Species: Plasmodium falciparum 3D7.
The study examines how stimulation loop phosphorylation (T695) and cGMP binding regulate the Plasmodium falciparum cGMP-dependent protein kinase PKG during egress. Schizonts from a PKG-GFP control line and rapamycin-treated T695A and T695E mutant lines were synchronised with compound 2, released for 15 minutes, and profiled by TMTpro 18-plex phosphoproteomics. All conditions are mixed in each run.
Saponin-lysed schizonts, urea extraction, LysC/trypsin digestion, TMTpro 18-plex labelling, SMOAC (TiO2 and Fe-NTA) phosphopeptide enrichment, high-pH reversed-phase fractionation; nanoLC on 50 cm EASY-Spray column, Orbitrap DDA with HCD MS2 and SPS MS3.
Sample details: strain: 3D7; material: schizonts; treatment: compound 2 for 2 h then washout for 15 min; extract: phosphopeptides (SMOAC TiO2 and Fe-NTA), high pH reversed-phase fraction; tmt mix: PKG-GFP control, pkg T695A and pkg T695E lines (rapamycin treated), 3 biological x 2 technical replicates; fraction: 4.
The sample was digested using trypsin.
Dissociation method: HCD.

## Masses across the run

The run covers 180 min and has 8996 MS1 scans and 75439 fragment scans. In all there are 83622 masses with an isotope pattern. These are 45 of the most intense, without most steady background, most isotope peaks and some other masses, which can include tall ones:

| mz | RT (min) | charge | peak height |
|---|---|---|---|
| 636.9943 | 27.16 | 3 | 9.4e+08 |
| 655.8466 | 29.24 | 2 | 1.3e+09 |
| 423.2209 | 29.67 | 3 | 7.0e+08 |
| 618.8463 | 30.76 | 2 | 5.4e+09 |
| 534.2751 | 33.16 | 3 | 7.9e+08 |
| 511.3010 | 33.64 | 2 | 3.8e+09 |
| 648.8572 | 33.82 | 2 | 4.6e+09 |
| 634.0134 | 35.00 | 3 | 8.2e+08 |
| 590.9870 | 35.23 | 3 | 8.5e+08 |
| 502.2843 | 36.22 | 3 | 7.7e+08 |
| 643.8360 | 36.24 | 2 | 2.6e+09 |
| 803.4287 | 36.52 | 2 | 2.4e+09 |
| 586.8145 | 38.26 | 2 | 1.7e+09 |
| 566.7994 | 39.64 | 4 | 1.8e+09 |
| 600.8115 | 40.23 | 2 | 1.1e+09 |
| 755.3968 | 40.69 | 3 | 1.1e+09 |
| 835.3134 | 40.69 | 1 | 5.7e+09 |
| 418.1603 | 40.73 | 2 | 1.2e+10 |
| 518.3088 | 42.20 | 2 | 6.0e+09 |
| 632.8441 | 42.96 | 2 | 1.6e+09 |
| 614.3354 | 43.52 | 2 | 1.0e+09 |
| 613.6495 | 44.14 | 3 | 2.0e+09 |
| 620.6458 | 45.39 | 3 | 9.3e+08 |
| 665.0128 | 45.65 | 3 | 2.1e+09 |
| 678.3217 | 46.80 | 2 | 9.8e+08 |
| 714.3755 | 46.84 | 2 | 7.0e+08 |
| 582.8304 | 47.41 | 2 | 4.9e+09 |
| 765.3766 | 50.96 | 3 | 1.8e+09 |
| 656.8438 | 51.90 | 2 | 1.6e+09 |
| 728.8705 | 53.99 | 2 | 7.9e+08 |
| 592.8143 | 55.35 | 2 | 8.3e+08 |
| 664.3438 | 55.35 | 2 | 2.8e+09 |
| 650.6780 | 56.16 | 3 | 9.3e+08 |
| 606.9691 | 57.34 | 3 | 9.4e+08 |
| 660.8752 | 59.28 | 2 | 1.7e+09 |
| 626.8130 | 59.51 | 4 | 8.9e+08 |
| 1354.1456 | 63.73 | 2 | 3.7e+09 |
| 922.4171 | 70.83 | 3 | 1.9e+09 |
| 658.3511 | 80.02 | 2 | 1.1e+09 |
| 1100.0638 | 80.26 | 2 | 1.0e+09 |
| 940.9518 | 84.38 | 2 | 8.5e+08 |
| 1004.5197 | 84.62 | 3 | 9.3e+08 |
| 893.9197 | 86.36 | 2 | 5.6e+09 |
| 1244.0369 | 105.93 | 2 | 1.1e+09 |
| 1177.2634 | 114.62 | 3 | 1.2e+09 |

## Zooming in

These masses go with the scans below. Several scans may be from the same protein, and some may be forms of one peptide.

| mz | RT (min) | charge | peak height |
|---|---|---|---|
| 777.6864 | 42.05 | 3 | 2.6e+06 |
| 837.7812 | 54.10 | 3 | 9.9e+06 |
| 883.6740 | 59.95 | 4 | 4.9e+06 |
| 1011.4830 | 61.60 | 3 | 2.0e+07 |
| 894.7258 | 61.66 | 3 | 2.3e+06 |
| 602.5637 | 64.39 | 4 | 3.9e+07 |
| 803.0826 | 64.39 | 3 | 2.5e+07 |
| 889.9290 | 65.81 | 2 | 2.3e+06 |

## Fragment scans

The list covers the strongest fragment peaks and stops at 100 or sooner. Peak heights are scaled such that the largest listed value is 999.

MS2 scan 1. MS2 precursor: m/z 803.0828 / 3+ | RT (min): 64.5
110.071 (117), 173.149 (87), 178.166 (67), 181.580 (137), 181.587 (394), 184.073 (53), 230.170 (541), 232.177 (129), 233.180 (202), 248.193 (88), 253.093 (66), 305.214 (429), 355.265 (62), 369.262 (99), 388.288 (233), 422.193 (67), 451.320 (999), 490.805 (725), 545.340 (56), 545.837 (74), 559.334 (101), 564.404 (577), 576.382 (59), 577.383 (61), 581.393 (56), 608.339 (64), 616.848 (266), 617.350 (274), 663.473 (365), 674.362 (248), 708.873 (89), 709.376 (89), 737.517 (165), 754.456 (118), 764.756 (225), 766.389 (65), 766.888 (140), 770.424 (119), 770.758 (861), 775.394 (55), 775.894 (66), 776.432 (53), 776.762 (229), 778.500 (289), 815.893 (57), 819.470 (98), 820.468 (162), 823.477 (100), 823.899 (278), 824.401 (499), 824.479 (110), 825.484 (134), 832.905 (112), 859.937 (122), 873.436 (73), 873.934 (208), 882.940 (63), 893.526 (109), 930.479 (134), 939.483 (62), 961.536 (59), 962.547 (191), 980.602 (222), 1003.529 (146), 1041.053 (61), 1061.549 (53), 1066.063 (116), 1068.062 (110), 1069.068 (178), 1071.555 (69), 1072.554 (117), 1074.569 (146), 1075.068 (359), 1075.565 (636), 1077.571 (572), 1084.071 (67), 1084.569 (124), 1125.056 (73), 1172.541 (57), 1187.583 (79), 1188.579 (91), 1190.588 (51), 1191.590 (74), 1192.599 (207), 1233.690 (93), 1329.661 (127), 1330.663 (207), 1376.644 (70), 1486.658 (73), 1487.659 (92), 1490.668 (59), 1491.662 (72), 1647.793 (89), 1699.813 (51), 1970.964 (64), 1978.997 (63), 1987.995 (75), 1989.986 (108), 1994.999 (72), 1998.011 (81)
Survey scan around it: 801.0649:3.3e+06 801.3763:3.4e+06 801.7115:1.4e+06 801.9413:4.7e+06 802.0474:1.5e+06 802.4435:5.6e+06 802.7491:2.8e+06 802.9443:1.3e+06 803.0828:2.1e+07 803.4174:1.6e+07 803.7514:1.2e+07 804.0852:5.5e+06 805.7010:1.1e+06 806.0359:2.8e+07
Fragment annotation:
y1 +K(tmtpro): 451.32
y2 +L: 564.40
y3 +V: 663.47
y4 +D: 778.50
y5 +D: 893.53
b1 +(tmtpro)-K(tmtpro): 737.52
b1++: 369.26
b3 +QD: 980.60
b3++: 490.81
b4++ +H: 559.33
b5++ +D: 616.85
b6++ +D: 674.36
y6-H3PO4: 962.55
y7-H3PO4: 1077.57
y8-H3PO4: 1192.60
y9-H3PO4: 1329.66
b5-NH3++: 608.34
b7-H3PO4++: 708.87
b8-H3PO4++: 766.39
b9-H3PO4++: 823.90
b10-H3PO4++: 873.44
precursor-H3PO4+++: 770.42
imm(H): 110.07
tag ion: 305.21
b5++ iso1: 617.35
b7-H3PO4++ iso1: 709.38
b9-H3PO4++ iso1: 824.40
y9-H3PO4 iso1: 1330.66
Best match: (tmtpro)-K(tmtpro)QDHDDS(ph)DDVLK(tmtpro), probability 99%

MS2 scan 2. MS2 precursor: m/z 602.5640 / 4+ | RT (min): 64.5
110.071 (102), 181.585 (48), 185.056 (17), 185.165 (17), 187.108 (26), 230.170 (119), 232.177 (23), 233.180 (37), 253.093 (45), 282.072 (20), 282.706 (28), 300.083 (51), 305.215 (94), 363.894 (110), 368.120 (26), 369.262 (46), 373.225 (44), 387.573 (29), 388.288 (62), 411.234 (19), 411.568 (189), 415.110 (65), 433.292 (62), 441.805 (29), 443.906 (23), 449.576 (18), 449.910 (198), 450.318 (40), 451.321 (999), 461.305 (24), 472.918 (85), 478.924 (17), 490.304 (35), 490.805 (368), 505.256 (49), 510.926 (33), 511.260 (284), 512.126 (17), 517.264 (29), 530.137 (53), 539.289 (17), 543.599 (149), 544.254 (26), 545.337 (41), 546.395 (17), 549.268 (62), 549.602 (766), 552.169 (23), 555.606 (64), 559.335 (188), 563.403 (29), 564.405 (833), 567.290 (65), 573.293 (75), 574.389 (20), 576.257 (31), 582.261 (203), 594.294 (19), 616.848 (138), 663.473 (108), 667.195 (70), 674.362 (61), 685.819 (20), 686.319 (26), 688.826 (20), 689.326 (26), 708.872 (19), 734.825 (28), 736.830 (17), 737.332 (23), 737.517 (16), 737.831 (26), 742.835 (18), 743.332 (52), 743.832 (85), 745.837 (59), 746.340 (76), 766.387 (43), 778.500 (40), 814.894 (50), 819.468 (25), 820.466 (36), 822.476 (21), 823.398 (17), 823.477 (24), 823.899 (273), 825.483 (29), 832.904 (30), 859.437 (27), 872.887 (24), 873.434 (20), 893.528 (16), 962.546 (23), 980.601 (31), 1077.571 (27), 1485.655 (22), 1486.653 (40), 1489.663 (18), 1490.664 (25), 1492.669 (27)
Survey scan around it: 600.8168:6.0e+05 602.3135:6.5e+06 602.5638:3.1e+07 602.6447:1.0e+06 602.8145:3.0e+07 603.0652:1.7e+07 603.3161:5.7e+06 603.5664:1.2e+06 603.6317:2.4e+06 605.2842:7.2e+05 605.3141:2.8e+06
The same neutral mass as scan 1, in a different charge state and at about the same time. Recurring here: that scan's b4++, b5++, b6++, y1, y2, y3, y4 and y5.
Fragment annotation:
y1 +K(tmtpro): 451.32
y2 +L: 564.41
y2++: 282.71
y3 +V: 663.47
y4 +D: 778.50
y5 +D: 893.53
b1 +(tmtpro)-K(tmtpro): 737.52
b1++: 369.26
b2++ +Q: 433.29
b3 +D: 980.60
b3++: 490.81
b4++ +H: 559.34
b4+++: 373.23
b5++ +D: 616.85
b5+++: 411.57
b6++ +D: 674.36
b6+++: 449.91
b9++ +S(ph)DD: 872.89
b9+++: 582.26
y2-H2O: 546.40
y6-H3PO4: 962.55
y7-H3PO4: 1077.57
y7-H3PO4++: 539.29
b7-H3PO4++: 708.87
b8-H3PO4++: 766.39
b9-H3PO4++: 823.90
b10-H3PO4++: 873.43
int. DH: 253.09
int. DHD: 368.12
imm(H): 110.07
tag ion: 305.22
Best match: (tmtpro)-K(tmtpro)QDHDDS(ph)DDVLK(tmtpro), probability 99%

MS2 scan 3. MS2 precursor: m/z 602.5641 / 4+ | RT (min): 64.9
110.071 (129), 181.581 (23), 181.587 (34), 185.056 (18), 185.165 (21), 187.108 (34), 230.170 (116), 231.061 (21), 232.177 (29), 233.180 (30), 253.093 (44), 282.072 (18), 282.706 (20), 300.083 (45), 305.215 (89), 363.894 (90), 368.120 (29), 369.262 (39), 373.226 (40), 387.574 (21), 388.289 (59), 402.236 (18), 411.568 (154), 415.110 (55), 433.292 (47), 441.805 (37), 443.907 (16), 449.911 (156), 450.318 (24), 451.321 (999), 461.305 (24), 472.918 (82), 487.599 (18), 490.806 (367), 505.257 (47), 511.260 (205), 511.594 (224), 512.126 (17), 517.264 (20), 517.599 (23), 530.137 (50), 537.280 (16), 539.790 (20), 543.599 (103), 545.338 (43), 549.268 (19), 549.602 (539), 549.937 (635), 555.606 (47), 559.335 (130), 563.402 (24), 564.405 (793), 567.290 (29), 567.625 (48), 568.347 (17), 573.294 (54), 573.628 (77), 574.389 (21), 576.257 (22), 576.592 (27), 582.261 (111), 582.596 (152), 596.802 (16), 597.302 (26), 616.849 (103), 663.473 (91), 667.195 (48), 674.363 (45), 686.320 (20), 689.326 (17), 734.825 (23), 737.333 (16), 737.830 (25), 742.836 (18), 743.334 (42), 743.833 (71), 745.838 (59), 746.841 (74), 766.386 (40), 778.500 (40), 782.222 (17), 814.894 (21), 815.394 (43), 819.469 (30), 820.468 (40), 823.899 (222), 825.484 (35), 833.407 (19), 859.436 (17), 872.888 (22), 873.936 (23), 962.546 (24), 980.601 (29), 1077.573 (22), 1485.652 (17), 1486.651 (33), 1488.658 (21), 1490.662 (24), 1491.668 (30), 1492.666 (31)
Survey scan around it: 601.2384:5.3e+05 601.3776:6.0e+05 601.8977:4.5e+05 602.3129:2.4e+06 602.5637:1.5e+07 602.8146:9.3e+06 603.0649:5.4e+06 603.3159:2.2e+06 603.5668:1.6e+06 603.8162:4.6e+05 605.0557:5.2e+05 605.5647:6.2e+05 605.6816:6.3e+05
Same precursor as scan 2 and at about the same time. The peaks in common include scan 2's b6+++, b9++, b9+++, y1, y2, y2++, y3 and y4.
Fragment annotation:
y1 +K(tmtpro): 451.32
y2 +L: 564.41
y2++: 282.71
y3 +V: 663.47
y4 +D: 778.50
b1++ +(tmtpro)-K(tmtpro): 369.26
b2++ +Q: 433.29
b3 +D: 980.60
b3++: 490.81
b4++ +H: 559.34
b4+++: 373.23
b5++ +D: 616.85
b5+++: 411.57
b6++ +D: 674.36
b6+++: 449.91
b9++ +S(ph)DD: 872.89
b9+++: 582.26
y6-H3PO4: 962.55
y7-H3PO4: 1077.57
y8-H3PO4++: 596.80
b8-H3PO4++: 766.39
b9-H3PO4++: 823.90
int. DD: 231.06
int. DH: 253.09
int. DHD: 368.12
imm(H): 110.07
tag ion: 305.22
b9+++ iso1: 582.60
Best match: (tmtpro)-K(tmtpro)QDHDDS(ph)DDVLK(tmtpro), probability 99%

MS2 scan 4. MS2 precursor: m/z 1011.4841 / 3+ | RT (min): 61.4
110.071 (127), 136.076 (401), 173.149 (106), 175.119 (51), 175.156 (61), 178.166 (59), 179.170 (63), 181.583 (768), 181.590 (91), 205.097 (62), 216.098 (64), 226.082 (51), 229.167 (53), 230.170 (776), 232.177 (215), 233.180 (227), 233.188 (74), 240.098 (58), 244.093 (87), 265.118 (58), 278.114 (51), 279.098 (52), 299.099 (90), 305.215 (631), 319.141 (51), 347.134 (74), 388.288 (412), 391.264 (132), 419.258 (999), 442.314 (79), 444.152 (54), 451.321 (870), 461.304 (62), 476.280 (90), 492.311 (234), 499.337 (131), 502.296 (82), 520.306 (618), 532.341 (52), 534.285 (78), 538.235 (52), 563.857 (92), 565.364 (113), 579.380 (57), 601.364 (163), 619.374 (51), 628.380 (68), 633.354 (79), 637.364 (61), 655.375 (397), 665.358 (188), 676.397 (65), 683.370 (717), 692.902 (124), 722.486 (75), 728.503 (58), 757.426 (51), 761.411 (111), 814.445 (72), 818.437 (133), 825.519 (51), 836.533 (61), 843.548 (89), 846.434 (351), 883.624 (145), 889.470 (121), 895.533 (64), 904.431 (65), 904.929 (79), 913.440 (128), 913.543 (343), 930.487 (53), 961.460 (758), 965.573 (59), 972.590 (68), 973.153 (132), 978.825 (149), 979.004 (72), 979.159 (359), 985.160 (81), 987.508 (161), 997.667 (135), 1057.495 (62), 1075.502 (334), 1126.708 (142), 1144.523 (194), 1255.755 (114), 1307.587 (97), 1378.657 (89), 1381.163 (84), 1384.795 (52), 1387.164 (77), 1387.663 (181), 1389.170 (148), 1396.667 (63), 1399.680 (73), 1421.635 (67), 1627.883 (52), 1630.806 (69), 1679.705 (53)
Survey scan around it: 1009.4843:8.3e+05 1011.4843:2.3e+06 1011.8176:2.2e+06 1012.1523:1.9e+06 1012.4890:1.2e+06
Fragment annotation:
y1 +K(tmtpro): 451.32
y2 +K(tmtpro): 883.62
y2++: 442.31
y3 +N: 997.67
y3++: 499.34
y4 +E: 1126.71
y4++: 563.86
y5 +E: 1255.76
y5++: 628.38
y6 +E: 1384.80
y6++: 692.90
y7++ +E: 757.43
y8 +N: 1627.88
y8++: 814.45
y15++: 1307.59
b1 +(tmtpro)-N: 419.26
b2 +T: 520.31
b3 +Y: 683.37
b4 +Y: 846.43
b5 +D: 961.46
b6 +N: 1075.50
y5-H2O++: 619.37
y10-H3PO4++: 930.49
y11-H3PO4++: 987.51
b2-H2O: 502.30
b3-H2O: 665.36
b6-H2O: 1057.50
b7-H3PO4: 1144.52
b9-H3PO4: 1421.64
b11-H3PO4: 1679.71
a1: 391.26
a2: 492.31
a3: 655.38
a4: 818.44
precursor-H3PO4+++: 978.83
int. NE-CO: 216.10
int. NE-H2O: 226.08
int. NE: 244.09
int. TY: 265.12
int. YN: 278.11
int. YD: 279.10
int. ENK(tmtpro): 676.40
imm(Y): 136.08
tag ion: 305.22
precursor-H3PO4+++ iso1: 979.16
Best match: (tmtpro)-NTYYDNS(ph)YNEEEENK(tmtpro)K(tmtpro), probability 99%

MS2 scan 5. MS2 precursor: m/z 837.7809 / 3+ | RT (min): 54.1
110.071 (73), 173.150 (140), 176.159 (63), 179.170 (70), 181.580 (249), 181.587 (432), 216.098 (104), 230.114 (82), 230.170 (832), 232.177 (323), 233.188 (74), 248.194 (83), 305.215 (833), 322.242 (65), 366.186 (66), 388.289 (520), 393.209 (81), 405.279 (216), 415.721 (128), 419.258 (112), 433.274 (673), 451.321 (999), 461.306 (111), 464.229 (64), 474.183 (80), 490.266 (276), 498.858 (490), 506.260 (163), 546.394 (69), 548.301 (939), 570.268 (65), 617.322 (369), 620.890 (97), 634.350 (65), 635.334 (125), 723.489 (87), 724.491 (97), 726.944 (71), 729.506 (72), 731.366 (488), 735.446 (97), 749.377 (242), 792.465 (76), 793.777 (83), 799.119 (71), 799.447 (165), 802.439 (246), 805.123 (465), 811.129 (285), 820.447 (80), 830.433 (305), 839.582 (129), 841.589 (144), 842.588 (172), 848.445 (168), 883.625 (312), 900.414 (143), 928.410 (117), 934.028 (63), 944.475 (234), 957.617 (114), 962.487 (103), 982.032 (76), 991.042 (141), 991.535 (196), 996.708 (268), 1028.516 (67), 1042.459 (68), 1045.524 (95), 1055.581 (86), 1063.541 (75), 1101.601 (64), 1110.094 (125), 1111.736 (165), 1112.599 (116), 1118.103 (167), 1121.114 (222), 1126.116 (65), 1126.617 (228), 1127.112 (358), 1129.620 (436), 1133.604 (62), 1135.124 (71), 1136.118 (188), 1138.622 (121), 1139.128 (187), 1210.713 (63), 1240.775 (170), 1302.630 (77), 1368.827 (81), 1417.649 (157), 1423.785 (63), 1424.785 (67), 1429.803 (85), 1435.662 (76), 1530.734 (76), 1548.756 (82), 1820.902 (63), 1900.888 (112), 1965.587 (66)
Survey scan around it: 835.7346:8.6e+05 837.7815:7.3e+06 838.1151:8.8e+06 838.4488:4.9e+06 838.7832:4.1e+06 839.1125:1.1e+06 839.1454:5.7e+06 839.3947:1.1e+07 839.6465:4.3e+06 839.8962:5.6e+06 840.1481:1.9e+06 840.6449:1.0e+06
Fragment annotation:
y1 +K(tmtpro): 451.32
y2 +K(tmtpro): 883.63
y3 +L: 996.71
y3++: 498.86
y4 +D: 1111.74
y5 +E: 1240.78
y5++: 620.89
y6 +Q: 1368.83
y7++ +T: 735.45
y8++ +N: 792.47
b1 +(tmtpro)-Q: 433.27
b2 +D: 548.30
b5 +S(ph)NV: 928.41
b6 +N: 1042.46
y12-H3PO4++: 991.04
b3-H3PO4: 617.32
b4-H3PO4: 731.37
b5-H3PO4: 830.43
b6-H3PO4: 944.48
b7-H3PO4: 1045.52
b9-H3PO4: 1302.63
b10-H3PO4: 1417.65
b11-H3PO4: 1530.73
b12-H3PO4++: 982.03
a1: 405.28
a5: 900.41
precursor-H3PO4+++: 805.12
int. TQED: 474.18
tag ion: 305.22
y12-H3PO4++ iso1: 991.54
Best match: (tmtpro)-QDS(ph)NVNTQEDLK(tmtpro)K(tmtpro), probability 98%

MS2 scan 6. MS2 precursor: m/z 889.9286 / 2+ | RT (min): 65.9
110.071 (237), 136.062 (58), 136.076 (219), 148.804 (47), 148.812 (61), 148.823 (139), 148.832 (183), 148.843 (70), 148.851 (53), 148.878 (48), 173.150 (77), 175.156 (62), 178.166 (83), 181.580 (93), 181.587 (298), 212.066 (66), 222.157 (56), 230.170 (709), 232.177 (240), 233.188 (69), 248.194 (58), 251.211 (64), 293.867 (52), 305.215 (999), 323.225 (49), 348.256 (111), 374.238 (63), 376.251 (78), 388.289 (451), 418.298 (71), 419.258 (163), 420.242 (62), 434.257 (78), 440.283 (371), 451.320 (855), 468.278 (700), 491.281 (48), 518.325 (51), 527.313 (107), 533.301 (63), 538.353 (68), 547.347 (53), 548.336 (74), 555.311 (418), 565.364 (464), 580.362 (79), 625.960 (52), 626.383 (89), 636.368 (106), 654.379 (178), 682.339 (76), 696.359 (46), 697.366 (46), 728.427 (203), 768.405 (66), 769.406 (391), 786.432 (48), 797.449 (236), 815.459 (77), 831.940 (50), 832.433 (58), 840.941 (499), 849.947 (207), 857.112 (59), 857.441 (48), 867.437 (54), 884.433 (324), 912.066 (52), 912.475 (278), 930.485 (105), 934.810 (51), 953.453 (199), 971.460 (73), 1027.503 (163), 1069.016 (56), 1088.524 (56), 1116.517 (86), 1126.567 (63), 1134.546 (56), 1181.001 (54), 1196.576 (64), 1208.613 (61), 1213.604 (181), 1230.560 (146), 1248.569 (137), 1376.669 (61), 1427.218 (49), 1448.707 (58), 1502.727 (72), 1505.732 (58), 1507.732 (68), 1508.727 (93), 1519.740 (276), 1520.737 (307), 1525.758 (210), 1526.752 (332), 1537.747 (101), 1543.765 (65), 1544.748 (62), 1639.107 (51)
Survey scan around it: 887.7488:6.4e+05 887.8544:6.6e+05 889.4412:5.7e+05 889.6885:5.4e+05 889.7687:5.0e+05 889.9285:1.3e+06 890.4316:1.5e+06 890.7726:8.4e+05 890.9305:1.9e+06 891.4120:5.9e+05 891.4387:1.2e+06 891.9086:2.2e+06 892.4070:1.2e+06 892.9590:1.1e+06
Fragment annotation:
y1 +K(tmtpro): 451.32
y2 +N: 565.36
y3 +Y: 728.43
b1 +(tmtpro)-Y: 468.28
b2 +S: 555.31
b3 +V: 654.38
b4 +D: 769.41
b5 +D: 884.43
y2-NH3: 548.34
y4-H3PO4: 797.45
y5-H3PO4: 912.48
y6-H3PO4: 1027.50
y7-H3PO4: 1126.57
y8-H3PO4: 1213.60
b3-H2O: 636.37
b6-H3PO4: 953.45
b7-H3PO4: 1116.52
b8-H3PO4: 1230.56
a1: 440.28
a2: 527.31
a3: 626.38
precursor-H3PO4++: 840.94
imm(Y): 136.08
tag ion: 305.22
Best match: (tmtpro)-YSVDDS(ph)YNK(tmtpro), probability 99%

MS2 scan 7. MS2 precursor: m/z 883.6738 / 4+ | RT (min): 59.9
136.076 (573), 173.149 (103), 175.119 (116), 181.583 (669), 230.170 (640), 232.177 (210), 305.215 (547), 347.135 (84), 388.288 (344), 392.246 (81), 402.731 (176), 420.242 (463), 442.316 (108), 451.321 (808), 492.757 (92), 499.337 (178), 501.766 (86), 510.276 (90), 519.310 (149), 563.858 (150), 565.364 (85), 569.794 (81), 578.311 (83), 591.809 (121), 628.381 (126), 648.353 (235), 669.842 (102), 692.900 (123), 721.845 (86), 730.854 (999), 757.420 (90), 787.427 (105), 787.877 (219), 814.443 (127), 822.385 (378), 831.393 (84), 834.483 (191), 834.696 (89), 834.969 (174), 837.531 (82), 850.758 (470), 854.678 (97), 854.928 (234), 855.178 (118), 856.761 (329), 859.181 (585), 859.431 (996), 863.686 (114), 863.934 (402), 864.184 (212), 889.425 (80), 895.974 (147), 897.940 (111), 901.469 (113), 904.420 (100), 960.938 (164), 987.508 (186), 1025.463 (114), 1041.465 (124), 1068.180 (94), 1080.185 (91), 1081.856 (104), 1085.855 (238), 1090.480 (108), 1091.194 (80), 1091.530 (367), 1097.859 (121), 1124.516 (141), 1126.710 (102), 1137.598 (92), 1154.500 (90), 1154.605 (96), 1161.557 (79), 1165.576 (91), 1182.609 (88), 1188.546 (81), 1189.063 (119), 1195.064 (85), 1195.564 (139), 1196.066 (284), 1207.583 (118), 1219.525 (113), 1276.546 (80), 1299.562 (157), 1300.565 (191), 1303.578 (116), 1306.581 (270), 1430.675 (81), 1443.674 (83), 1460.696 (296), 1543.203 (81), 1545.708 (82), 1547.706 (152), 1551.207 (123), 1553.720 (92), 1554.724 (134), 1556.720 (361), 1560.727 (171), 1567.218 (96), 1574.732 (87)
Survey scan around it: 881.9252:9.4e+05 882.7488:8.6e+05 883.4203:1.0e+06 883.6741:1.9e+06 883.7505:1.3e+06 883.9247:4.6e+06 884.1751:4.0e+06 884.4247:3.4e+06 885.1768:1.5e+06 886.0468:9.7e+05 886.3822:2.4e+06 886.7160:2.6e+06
Relative to scan 4, the neutral mass is about 499.24 Da heavier. The peaks in common include scan 4's y2++, y3++, y4, y4++, y5++, y6++, y7++ and y8++. Shifted by that mass: that scan's b3 to 1182.61 (b7 here), b5 to 1460.70 (b9 here), b6 to 1574.73 (b10 here).
Fragment annotation:
y1 +K(tmtpro): 451.32
y2++ +K(tmtpro): 442.32
y3++ +N: 499.34
y4 +E: 1126.71
y4++: 563.86
y5++ +E: 628.38
y6++ +E: 692.90
y7++ +E: 757.42
y8++ +N: 814.44
y9++ +Y: 895.97
y19++: 1556.72
b1 +(tmtpro)-D: 420.24
b2 +V: 519.31
b3 +E: 648.35
b4++ +R: 402.73
b6++ +NT: 510.28
b7 +Y: 1182.61
b7++: 591.81
b9 +YD: 1460.70
b9++: 730.85
b10 +N: 1574.73
b10++: 787.88
y11-H3PO4++: 987.51
b4-NH3: 787.43
b5-NH3: 901.47
b6-NH3++: 501.77
b7-NH3: 1165.58
b9-NH3: 1443.67
b9-H2O++: 721.85
b11-H3PO4++: 822.39
b13-H3PO4++: 960.94
b14-H3PO4++: 1025.46
b16-H3PO4++: 1154.50
a1: 392.25
precursor-H3PO4++++: 859.18
imm(Y): 136.08
tag ion: 305.22
precursor-H3PO4++++ iso1: 859.43
Best match: (tmtpro)-DVERNTYYDNS(ph)YNEEEENK(tmtpro)K(tmtpro), probability 99%

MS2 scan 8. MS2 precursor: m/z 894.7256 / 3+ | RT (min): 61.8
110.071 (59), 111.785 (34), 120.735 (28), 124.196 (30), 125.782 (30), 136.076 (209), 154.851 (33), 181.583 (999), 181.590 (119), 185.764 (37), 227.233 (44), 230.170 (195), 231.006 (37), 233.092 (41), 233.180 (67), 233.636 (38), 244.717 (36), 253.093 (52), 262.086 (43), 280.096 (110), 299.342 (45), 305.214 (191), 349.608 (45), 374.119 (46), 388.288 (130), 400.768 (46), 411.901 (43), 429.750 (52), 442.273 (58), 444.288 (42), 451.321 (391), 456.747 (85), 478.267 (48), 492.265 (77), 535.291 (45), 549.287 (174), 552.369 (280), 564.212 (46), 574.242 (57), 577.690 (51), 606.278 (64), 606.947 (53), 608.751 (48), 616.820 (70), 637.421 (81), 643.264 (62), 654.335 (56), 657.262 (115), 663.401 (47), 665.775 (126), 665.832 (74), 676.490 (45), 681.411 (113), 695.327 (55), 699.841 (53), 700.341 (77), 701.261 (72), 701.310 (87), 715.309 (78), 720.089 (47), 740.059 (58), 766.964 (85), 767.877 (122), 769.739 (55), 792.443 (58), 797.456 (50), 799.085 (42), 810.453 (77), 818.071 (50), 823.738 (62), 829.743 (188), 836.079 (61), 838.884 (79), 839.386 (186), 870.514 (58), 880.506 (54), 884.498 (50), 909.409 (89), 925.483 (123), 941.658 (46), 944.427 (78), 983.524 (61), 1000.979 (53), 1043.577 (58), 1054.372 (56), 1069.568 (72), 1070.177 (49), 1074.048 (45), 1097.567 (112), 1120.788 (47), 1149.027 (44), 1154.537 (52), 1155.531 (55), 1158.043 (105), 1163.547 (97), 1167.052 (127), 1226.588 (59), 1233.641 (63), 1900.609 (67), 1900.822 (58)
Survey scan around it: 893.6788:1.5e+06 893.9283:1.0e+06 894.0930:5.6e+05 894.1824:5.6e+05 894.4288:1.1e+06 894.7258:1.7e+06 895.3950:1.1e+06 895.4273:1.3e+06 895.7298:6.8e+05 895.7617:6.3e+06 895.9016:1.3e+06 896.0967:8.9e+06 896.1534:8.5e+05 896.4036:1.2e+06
Fragment annotation:
y1 +K(tmtpro): 451.32
y2 +T: 552.37
y3 +E: 681.41
y4 +E: 810.45
y5 +D: 925.48
b5++: 456.75
b6 +A: 983.52
b6++: 492.27
b7 +N: 1097.57
b7++: 549.29
y3-H2O: 663.40
y4-H2O: 792.44
a7: 1069.57
int. DEE: 374.12
imm(Y): 136.08
tag ion: 305.21
Best match: (tmtpro)-RYSNSANYS(ph)S(ph)YDEETK(tmtpro), probability 25% or (tmtpro)-RYSNSANY(ph)S(ph)SYDEETK(tmtpro), probability 20% or (tmtpro)-RYSNSANY(ph)SSY(ph)DEETK(tmtpro), probability 15% or (tmtpro)-RYSNSANYS(ph)SY(ph)DEETK(tmtpro), probability 15% or other, probability 25%

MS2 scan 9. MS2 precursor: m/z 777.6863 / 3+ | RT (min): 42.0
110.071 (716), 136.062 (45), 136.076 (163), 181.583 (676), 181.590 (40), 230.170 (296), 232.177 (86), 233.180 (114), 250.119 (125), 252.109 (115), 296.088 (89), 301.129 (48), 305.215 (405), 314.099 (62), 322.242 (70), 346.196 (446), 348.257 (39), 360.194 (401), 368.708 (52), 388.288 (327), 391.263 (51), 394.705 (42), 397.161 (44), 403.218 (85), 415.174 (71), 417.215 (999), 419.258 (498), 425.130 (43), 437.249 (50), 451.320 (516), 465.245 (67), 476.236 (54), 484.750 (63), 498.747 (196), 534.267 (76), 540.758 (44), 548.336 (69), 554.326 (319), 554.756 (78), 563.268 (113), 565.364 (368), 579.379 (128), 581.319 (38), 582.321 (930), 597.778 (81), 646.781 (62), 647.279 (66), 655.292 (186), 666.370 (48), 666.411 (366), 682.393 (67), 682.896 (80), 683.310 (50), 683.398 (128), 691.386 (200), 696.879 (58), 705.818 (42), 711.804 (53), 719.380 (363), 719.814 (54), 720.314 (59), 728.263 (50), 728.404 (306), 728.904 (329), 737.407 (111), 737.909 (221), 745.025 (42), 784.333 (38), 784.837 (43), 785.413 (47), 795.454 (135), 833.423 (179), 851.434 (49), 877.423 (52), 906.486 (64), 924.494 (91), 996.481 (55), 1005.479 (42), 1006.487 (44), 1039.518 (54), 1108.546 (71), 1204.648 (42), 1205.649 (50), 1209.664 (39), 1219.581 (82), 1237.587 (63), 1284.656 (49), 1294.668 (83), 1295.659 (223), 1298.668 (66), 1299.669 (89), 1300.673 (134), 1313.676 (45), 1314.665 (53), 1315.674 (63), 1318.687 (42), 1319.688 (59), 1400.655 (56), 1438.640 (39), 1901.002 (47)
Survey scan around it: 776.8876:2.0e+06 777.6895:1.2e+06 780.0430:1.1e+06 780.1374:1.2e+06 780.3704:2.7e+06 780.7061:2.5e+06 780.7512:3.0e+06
Fragment annotation:
y1 +K(tmtpro): 451.32
y2 +N: 565.36
y3 +T: 666.41
y4 +E: 795.45
y5 +E: 924.49
y6 +D: 1039.52
b1 +(tmtpro)-N: 419.26
b2 +Y: 582.32
b3 +H: 719.38
b3++: 360.19
b4 +N: 833.42
b4++: 417.22
b5 +Y: 996.48
b5++: 498.75
b6++ +E: 563.27
y2-NH3: 548.34
y5-H2O: 906.49
y7-H3PO4: 1108.55
y8-H3PO4: 1237.59
y9-H3PO4: 1400.66
b6-NH3++: 554.76
b7-H3PO4++: 597.78
b8-H3PO4++: 655.29
b9-H3PO4++: 719.81
b10-H3PO4++: 784.33
a1: 391.26
a2: 554.33
a3: 691.39
precursor-H3PO4+++: 745.03
int. HN: 252.11
int. YH: 301.13
int. YHN: 415.17
imm(H): 110.07
imm(Y): 136.08
tag ion: 305.22
b9-H3PO4++ iso1: 720.31
b10-H3PO4++ iso1: 784.84
Best match: (tmtpro)-NYHNYES(ph)DEETNK(tmtpro), probability 99%

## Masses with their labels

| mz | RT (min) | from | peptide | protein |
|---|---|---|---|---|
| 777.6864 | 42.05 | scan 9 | (tmtpro)-NYHNYES(ph)DEETNK(tmtpro) | Pre-mRNA-processing ATP-dependent RNA helicase PRP5, putative (Q8I416) |
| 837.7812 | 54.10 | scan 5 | (tmtpro)-QDS(ph)NVNTQEDLK(tmtpro)K(tmtpro) | Pre-mRNA-processing ATP-dependent RNA helicase PRP5, putative (Q8I416) |
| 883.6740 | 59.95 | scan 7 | (tmtpro)-DVERNTYYDNS(ph)YNEEEENK(tmtpro)K(tmtpro) | Pre-mRNA-processing ATP-dependent RNA helicase PRP5, putative (Q8I416) |
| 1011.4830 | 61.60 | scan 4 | (tmtpro)-NTYYDNS(ph)YNEEEENK(tmtpro)K(tmtpro) | Pre-mRNA-processing ATP-dependent RNA helicase PRP5, putative (Q8I416) |
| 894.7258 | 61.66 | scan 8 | (tmtpro)-RYSNSANYS(ph)S(ph)YDEETK(tmtpro) (only a guess) | Pre-mRNA-processing ATP-dependent RNA helicase PRP5, putative (Q8I416), if the peptide is right |
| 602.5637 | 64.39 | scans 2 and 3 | (tmtpro)-K(tmtpro)QDHDDS(ph)DDVLK(tmtpro) | Pre-mRNA-processing ATP-dependent RNA helicase PRP5, putative (Q8I416) |
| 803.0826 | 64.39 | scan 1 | (tmtpro)-K(tmtpro)QDHDDS(ph)DDVLK(tmtpro) | Pre-mRNA-processing ATP-dependent RNA helicase PRP5, putative (Q8I416) |
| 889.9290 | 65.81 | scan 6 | (tmtpro)-YSVDDS(ph)YNK(tmtpro) | Pre-mRNA-processing ATP-dependent RNA helicase PRP5, putative (Q8I416) |

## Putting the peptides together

- Scans 1, 2, 3, 4, 5, 6, 7 and 9: 6 peptides of Pre-mRNA-processing ATP-dependent RNA helicase PRP5, putative (PF3D7_0508700, Q8I416). These scans cover residues 30-41, 52-71, 81-89, 276-288 and 547-559 of its 1490 residues. Scan 8 may belong here too.